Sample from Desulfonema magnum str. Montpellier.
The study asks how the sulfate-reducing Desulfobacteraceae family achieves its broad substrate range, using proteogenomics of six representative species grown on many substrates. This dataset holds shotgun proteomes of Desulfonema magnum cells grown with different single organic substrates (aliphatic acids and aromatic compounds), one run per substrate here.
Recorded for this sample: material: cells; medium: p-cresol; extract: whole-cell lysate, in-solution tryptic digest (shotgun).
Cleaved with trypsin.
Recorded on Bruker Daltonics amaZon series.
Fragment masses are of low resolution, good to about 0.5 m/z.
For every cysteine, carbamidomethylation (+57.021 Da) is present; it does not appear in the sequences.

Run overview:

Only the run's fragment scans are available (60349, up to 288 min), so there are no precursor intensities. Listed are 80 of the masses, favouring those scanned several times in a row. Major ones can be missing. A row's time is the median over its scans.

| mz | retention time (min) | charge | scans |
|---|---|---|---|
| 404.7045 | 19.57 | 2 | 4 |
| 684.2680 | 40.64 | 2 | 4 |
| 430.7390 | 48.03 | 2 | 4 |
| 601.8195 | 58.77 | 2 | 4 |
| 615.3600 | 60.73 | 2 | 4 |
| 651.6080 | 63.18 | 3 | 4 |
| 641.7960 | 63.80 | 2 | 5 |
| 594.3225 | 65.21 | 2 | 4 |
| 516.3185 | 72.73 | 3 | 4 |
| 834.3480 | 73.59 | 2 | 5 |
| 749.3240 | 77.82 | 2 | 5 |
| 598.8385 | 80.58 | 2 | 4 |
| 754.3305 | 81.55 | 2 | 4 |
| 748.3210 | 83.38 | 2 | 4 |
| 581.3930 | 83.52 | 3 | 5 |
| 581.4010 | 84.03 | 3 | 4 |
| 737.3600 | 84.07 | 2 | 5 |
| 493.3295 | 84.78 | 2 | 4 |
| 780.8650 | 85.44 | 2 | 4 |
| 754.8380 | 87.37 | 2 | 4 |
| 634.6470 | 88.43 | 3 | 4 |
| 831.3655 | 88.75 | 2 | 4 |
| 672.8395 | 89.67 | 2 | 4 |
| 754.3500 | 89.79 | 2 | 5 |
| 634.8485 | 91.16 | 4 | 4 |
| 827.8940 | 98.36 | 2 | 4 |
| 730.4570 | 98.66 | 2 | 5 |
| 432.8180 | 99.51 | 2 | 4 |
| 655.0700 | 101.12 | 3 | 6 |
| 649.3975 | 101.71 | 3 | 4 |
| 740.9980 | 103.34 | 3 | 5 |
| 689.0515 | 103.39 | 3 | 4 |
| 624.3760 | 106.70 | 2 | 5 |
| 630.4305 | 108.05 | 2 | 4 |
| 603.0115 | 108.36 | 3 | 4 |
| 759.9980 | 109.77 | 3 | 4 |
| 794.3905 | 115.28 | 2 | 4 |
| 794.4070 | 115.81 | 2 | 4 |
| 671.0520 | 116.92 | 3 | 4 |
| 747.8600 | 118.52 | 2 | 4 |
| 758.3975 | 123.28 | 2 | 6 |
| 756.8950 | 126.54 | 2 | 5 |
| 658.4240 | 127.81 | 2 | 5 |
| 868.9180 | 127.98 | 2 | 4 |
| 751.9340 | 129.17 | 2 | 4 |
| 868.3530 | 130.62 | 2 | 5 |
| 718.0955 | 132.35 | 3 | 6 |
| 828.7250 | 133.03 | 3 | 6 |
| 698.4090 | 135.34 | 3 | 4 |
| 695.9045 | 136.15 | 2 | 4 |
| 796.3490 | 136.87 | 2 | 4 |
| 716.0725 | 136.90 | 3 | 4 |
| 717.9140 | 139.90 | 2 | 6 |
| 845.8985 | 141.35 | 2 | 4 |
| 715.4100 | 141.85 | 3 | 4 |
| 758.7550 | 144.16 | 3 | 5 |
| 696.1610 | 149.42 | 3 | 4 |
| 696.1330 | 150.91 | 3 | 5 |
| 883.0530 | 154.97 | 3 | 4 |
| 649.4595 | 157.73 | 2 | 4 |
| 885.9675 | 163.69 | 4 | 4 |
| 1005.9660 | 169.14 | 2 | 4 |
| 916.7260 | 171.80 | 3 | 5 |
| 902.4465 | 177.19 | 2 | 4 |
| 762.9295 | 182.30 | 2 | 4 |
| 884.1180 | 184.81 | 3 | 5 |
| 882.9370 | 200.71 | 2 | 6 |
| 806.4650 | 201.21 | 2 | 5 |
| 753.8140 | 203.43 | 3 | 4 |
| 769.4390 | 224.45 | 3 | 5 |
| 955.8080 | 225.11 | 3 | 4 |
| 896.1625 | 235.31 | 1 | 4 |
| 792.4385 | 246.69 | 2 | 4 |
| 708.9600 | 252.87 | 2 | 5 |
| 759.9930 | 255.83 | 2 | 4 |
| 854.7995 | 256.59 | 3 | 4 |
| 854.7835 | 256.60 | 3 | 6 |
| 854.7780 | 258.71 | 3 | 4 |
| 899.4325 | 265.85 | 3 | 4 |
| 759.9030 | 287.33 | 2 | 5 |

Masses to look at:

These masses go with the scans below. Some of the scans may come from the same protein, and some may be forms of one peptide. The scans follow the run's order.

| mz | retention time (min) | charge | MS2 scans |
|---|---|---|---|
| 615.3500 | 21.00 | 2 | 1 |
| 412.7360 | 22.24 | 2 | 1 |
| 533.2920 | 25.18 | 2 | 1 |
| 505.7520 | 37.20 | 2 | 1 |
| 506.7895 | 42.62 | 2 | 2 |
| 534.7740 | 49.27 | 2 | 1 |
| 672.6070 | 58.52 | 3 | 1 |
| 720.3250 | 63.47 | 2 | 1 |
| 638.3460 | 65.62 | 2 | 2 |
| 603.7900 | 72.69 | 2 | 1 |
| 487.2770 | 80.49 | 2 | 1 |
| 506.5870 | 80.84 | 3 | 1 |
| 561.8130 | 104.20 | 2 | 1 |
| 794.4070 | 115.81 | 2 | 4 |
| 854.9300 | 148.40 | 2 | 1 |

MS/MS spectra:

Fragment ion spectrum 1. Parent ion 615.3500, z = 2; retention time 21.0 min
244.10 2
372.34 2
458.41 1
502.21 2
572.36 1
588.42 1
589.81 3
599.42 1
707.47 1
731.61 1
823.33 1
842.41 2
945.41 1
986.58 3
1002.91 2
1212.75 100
Ranking:
- QVGTSGQTVKPK - 90%
Fragment matches: 244.10 is y(2), 372.34 is y(3), 572.36 is y(5), 986.58 is b(10)

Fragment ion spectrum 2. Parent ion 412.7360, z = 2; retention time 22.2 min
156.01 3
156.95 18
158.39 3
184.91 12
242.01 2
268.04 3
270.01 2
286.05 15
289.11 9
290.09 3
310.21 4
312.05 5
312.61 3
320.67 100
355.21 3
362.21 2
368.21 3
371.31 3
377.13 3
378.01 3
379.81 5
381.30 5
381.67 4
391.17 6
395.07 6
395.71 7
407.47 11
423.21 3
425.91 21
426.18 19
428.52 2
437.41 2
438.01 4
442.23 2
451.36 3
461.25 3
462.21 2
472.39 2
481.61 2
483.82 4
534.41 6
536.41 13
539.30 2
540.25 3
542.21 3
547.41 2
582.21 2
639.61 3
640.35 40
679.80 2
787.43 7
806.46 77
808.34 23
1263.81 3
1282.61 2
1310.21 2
Ranking:
- AITLHNR - 95%
Fragment matches: 156.95 is a(2) or y(1)-H2O, 184.91 is b(2), 268.04 is b(3)-H2O, 286.05 is b(3), 289.11 is y(2), 320.67 is y(5) 2+, 371.31 is a(4), 377.13 is y(6) 2+, 381.30 is b(4)-H2O, 425.91 is y(3), 536.41 is b(5), 539.30 is y(4), 640.35 is y(5)

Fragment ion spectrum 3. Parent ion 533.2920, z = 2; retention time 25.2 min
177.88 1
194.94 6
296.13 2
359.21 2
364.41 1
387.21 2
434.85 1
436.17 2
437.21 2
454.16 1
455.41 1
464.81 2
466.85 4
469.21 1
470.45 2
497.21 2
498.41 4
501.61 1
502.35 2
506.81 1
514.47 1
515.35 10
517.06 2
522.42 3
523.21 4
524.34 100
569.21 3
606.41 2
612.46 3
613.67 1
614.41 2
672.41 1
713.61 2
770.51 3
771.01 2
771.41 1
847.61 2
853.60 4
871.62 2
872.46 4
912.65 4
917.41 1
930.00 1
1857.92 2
Ranking:
- HGTGTPVIQR - 99%
Fragment matches: 194.94 is b(2), 498.41 is y(4)-NH3, 515.35 is y(4), 523.21 is a(6), 524.34 is precursor-H2O 2+, 612.46 is y(5), 770.51 is y(7), 853.60 is y(8)-H2O, 871.62 is y(8)

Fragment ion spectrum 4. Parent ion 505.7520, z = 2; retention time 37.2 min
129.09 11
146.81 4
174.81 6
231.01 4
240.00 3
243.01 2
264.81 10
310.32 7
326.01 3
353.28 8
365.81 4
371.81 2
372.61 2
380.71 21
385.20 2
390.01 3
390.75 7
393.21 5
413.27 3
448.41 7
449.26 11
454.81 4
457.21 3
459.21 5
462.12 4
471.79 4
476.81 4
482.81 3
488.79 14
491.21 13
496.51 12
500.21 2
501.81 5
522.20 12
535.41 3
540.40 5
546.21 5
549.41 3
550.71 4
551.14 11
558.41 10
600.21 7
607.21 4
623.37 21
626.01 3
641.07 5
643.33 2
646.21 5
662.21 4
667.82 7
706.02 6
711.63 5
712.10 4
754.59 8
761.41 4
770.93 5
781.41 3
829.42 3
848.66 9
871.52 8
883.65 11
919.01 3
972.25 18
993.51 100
Ranking: no confident match

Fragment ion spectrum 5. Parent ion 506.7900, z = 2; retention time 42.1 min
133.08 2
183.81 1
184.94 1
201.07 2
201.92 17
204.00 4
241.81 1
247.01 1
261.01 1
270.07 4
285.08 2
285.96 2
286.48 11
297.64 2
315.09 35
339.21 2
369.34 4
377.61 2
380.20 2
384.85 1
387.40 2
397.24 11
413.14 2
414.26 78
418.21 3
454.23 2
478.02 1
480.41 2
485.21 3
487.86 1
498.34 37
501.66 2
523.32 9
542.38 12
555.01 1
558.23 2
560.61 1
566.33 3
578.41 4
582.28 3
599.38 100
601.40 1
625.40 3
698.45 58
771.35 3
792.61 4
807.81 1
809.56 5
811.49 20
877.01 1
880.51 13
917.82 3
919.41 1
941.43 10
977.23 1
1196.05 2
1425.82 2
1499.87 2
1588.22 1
Ranking:
- SNIVGKPIAN - 99%
Fragment matches: 133.08 is y(1), 201.92 is b(2), 204.00 is y(2), 315.09 is b(3), 397.24 is b(4)-NH3 or y(4)-NH3, 414.26 is y(4) or b(4), 454.23 is b(5)-NH3, 542.38 is y(5), 599.38 is y(6), 698.45 is y(7), 792.61 is b(8)-NH3, 809.56 is b(8), 811.49 is y(8), 880.51 is b(9)

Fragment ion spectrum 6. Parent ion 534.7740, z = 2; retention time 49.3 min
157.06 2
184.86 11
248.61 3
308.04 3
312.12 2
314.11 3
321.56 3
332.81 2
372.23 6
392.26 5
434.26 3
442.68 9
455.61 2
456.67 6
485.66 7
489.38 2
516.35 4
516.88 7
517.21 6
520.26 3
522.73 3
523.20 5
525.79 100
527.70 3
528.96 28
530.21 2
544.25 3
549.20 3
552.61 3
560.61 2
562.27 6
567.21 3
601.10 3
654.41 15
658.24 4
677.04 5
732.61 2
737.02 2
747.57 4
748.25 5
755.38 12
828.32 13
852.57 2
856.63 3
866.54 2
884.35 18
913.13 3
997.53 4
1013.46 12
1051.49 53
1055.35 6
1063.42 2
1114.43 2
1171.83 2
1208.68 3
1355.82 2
Ranking:
- ALETFDASSK - 99%
Fragment matches: 157.06 is a(2), 184.86 is b(2), 314.11 is b(3), 392.26 is y(4), 442.68 is y(8) 2+, 525.79 is precursor-H2O 2+, 544.25 is b(5)-H2O, 562.27 is b(5), 654.41 is y(6), 748.25 is b(7), 755.38 is y(7), 884.35 is y(8), 997.53 is y(9)

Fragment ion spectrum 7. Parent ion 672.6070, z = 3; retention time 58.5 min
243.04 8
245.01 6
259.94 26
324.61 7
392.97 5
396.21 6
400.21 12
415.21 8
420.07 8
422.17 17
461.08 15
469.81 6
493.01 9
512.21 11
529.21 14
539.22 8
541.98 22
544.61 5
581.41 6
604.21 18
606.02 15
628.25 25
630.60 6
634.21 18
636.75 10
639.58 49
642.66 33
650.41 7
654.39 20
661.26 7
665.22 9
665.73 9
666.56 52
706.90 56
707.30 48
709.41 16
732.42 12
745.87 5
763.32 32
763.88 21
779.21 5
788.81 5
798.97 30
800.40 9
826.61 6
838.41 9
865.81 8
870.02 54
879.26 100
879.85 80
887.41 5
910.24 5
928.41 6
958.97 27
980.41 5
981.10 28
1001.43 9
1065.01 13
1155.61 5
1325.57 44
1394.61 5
Ranking:
- VCCAIGASDGDFDEDEKK - 99%
Fragment matches: 259.94 is b(2), 324.61 is y(5) 2+, 400.21 is y(10) 3+, 420.07 is b(3), 541.98 is y(9) 2+, 544.61 is b(11)-H2O 2+, 604.21 is b(5), 639.58 is y(17) 3+, 642.66 is y(11) 2+, 661.26 is b(6), 666.56 is precursor-H2O 3+, 706.90 is y(13) 2+, 732.42 is b(7), 763.32 is y(6), 798.97 is y(15) 2+, 870.02 is y(16)-H2O 2+, 879.26 is y(16) 2+, 910.24 is y(7), 958.97 is y(17) 2+, 1394.61 is y(13)-H2O

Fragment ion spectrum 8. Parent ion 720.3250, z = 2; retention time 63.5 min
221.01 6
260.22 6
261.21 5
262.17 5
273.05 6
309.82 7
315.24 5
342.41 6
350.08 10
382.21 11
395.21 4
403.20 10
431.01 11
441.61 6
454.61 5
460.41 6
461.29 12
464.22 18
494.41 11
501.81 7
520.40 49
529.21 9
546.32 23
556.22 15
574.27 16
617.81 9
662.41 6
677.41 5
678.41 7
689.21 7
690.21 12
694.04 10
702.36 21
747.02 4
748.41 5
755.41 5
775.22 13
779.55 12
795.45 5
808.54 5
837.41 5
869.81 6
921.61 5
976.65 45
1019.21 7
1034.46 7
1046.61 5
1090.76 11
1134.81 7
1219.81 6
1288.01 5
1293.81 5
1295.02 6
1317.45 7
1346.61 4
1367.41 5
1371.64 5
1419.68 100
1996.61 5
Ranking:
- YGENPGQEAALYK - 99%
Fragment matches: 221.01 is b(2), 350.08 is b(3), 403.20 is y(7)-H2O 2+ or y(7)-NH3 2+, 464.22 is b(4), 494.41 is y(4), 677.41 is y(6)-NH3, 976.65 is y(9), 1090.76 is y(10), 1219.81 is y(11), 1293.81 is b(12)

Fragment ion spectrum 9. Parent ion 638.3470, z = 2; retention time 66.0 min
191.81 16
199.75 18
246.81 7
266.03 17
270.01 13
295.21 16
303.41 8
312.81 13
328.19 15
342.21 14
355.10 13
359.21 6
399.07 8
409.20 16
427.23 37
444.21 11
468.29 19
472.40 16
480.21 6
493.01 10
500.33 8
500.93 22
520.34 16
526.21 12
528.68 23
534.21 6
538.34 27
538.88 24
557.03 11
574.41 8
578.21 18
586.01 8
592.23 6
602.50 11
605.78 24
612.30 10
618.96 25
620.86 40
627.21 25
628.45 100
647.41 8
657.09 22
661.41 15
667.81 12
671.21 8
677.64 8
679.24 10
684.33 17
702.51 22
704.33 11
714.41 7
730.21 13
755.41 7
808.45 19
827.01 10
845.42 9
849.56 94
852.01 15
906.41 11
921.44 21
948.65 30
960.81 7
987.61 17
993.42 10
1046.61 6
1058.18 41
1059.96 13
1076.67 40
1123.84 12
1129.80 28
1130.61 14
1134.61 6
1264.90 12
Ranking:
- AQQVFAYIAHK - 99%
Fragment matches: 328.19 is b(3), 355.10 is y(3), 409.20 is b(4)-H2O, 427.23 is b(4), 468.29 is y(4), 538.88 is y(9) 2+, 574.41 is b(5), 628.45 is b(6)-NH3, 702.51 is y(6), 808.45 is b(7), 849.56 is y(7), 921.44 is b(8), 948.65 is y(8), 1076.67 is y(9), 1129.80 is b(10), 1130.61 is b(10) M+1

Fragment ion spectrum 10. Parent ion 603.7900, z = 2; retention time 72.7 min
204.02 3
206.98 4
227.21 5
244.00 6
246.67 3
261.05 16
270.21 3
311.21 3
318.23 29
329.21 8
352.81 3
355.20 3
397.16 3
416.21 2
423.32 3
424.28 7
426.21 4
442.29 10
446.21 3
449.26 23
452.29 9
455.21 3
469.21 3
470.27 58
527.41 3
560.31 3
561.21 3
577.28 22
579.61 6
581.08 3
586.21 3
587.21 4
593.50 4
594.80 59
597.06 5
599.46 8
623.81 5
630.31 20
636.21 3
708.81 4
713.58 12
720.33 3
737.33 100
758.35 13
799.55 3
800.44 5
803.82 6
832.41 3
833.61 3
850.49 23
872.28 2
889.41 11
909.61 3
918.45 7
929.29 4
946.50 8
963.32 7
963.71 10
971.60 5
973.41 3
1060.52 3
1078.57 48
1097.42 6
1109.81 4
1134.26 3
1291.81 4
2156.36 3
Ranking:
- GADLLCQMGGGK - 99%
Fragment matches: 204.02 is y(2), 261.05 is y(3), 318.23 is y(4), 329.21 is a(4), 442.29 is a(5), 449.26 is y(5), 452.29 is b(5)-H2O, 470.27 is b(5), 560.31 is y(6)-NH3, 577.28 is y(6), 594.80 is precursor-H2O 2+, 630.31 is b(6), 720.33 is y(7)-NH3, 737.33 is y(7), 758.35 is b(7), 832.41 is y(8)-H2O, 850.49 is y(8), 889.41 is b(8), 918.45 is a(9), 946.50 is b(9) or y(9)-NH3, 1078.57 is y(10)

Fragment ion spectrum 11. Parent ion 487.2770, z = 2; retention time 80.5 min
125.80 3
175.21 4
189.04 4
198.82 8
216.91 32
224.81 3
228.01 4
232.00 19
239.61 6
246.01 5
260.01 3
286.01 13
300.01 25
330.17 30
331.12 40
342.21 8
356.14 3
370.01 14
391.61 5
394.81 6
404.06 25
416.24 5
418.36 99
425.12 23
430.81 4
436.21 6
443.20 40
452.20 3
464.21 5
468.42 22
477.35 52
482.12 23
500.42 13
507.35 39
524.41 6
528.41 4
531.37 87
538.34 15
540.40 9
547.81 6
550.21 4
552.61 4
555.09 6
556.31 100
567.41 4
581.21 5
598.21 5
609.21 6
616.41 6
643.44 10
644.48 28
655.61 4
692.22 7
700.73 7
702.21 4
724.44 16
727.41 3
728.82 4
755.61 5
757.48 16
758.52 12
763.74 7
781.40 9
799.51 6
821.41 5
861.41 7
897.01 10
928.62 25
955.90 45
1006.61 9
Ranking:
- SEILISVGR - 99%
Fragment matches: 175.21 is y(1), 189.04 is a(2), 216.91 is b(2), 232.00 is y(2), 330.17 is b(3), 331.12 is y(3), 418.36 is y(4), 425.12 is b(4)-H2O, 443.20 is b(4), 531.37 is y(5), 538.34 is b(5)-H2O, 556.31 is b(5), 643.44 is b(6), 644.48 is y(6), 724.44 is b(7)-H2O, 757.48 is y(7), 781.40 is b(8)-H2O, 799.51 is b(8)

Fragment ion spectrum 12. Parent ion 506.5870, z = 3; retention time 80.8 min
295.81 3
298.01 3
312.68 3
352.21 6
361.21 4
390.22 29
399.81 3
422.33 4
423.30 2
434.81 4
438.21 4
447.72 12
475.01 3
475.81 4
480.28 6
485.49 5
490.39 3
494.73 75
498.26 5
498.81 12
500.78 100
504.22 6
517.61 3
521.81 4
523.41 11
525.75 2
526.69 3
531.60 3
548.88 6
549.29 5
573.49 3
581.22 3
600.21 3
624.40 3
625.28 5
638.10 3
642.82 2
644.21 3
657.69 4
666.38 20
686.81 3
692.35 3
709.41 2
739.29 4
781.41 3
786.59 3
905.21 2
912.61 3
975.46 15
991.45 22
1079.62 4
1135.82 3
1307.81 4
Ranking:
- ADGIHTALDTTGFAK - 99%
Fragment matches: 390.22 is b(8) 2+, 422.33 is y(4), 447.72 is b(9) 2+, 498.26 is b(10) 2+, 500.78 is precursor-H2O 3+, 523.41 is y(5), 548.88 is b(11) 2+, 624.40 is y(6), 638.10 is y(12) 2+, 666.38 is b(7) or y(13) 2+

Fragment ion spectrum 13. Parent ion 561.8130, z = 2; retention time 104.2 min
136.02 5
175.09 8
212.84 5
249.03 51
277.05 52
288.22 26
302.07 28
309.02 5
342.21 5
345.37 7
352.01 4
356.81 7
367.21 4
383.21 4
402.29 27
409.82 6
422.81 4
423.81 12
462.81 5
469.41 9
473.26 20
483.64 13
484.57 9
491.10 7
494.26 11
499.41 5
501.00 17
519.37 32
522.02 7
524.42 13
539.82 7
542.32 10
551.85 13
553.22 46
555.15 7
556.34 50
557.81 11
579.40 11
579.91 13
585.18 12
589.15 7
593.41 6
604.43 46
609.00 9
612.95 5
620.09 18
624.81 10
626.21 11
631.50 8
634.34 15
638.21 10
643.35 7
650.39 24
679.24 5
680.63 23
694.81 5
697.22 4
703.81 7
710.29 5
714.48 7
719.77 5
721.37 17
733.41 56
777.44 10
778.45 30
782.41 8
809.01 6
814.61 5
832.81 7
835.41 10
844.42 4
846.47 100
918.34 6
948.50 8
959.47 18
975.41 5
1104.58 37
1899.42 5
Ranking:
- YLLEMANIR - 99%
Fragment matches: 175.09 is y(1), 249.03 is a(2), 277.05 is b(2), 288.22 is y(2), 367.21 is y(6) 2+, 402.29 is y(3), 423.81 is y(7) 2+, 473.26 is y(4), 519.37 is b(4), 553.22 is precursor-H2O 2+, 604.43 is y(5), 650.39 is b(5), 721.37 is b(6), 733.41 is y(6), 835.41 is b(7), 846.47 is y(7), 948.50 is b(8), 959.47 is y(8)

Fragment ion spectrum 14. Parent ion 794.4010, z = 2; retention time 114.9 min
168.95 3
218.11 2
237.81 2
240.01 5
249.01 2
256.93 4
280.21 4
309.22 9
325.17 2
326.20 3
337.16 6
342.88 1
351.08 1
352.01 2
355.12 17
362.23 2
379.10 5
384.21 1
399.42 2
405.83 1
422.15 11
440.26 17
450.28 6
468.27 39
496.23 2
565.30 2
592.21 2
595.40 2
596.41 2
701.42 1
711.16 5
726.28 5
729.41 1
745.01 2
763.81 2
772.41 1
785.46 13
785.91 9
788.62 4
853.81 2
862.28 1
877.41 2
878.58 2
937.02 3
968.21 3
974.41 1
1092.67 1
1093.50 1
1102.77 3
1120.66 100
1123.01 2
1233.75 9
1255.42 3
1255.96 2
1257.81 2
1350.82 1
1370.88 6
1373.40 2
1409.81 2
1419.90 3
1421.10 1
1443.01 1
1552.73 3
Ranking:
- PAADLPPSLMVYDAK - 99%
Fragment matches: 168.95 is b(2), 240.01 is b(3), 337.16 is b(4)-H2O, 355.12 is b(4), 440.26 is a(5), 450.28 is b(5)-H2O, 468.27 is b(5), 496.23 is y(4), 565.30 is b(6), 726.28 is y(6), 785.46 is precursor-H2O 2+, 1120.66 is y(10), 1233.75 is y(11), 1255.42 is b(12), 1370.88 is b(13), 1419.90 is y(13)

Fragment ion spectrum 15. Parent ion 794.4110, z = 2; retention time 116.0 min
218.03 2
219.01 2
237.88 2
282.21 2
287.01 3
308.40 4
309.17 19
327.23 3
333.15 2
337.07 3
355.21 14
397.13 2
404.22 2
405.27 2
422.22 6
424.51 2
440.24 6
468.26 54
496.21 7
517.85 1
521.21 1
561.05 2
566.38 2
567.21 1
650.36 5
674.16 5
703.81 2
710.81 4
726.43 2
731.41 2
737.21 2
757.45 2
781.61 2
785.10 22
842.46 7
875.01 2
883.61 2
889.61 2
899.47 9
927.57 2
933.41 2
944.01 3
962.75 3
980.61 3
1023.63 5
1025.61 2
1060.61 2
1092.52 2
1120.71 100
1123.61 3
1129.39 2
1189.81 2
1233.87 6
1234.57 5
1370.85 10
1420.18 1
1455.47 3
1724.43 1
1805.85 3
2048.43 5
Same precursor as scan 14. Shared peaks include scan 14's b(4), b(5), b(13), y(4), y(6), y(10) and y(11).
Ranking:
- PAADLPPSLMVYDAK - 99%
Fragment matches: 218.03 is y(2), 327.23 is a(4), 337.07 is b(4)-H2O, 355.21 is b(4), 440.24 is a(5), 468.26 is b(5), 496.21 is y(4), 710.81 is y(13) 2+, 726.43 is y(6), 737.21 is y(14)-H2O 2+, 785.10 is precursor-H2O 2+, 1023.63 is y(9), 1120.71 is y(10), 1233.87 is y(11), 1370.85 is b(13)

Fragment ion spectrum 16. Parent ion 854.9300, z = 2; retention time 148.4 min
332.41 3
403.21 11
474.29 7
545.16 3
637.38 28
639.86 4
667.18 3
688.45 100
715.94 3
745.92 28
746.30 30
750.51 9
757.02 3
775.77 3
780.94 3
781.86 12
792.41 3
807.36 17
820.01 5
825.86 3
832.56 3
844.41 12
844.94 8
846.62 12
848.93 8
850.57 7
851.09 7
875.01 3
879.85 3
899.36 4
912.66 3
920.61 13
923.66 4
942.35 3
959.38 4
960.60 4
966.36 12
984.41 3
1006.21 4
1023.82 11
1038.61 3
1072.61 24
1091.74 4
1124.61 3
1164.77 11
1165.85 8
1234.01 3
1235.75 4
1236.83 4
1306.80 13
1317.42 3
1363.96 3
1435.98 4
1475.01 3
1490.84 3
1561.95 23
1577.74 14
Ranking:
- AFDPNPFGLIYAGAQK - 99%
Fragment matches: 403.21 is y(4), 474.29 is y(5), 637.38 is y(6), 639.86 is y(12) 2+, 688.45 is y(13) 2+, 746.30 is y(14) 2+, 750.51 is y(7), 920.61 is y(9), 1072.61 is b(10), 1164.77 is y(11), 1165.85 is y(11) M+1, 1235.75 is b(11), 1306.80 is b(12), 1490.84 is y(14)

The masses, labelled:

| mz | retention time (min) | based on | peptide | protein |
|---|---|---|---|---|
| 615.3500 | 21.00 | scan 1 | QVGTSGQTVKPK | Electron transfer flavoprotein (A0A975BGC6) |
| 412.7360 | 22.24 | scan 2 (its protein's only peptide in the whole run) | AITLHNR | Cyclic nucleotide-binding domain-containing protein (A0A975GTT1) (rests on one peptide) |
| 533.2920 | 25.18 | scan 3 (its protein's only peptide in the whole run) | HGTGTPVIQR | Heavy-metal chelation domain-containing protein, DUF4213 domain-containing (A0A975BTA3) (rests on one peptide) |
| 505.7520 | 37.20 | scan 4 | unassigned | - |
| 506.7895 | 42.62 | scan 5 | SNIVGKPIAN | folD |
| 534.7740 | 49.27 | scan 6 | ALETFDASSK | cdhC |
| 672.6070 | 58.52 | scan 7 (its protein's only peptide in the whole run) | VCCAIGASDGDFDEDEKK | Tellurite resistance protein, TerB-like (A0A975BNX9) (rests on one peptide) |
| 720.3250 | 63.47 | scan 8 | YGENPGQEAALYK | Bifunctional purine biosynthesis protein dimain-containing protein (A0A975GKT1) |
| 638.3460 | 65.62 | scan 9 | AQQVFAYIAHK | Electron transfer flavoprotein (A0A975BGC6) |
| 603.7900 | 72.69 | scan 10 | GADLLCQMGGGK | cdhC |
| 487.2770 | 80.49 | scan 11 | SEILISVGR | Electron transfer flavoprotein (A0A975BGC6) |
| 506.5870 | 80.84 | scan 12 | ADGIHTALDTTGFAK | hbsD2 |
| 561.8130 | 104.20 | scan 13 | YLLEMANIR | 4Fe-4S dicluster domain-containing protein (A0A975GP77) |
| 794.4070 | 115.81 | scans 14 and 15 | PAADLPPSLMVYDAK | hcrB |
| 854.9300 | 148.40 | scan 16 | AFDPNPFGLIYAGAQK | serC |

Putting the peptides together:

- Scans 1, 9 and 11: 3 peptides of Electron transfer flavoprotein (dnm_006980, A0A975BGC6). These scans cover residues 2-12, 200-208 and 247-258 of its 319 residues.
- Scans 6 and 10: 2 peptides of CO-methylating acetyl-CoA synthase (cdhC, A0A975BGZ4). These scans cover residues 27-36 and 343-354 of its 737 residues.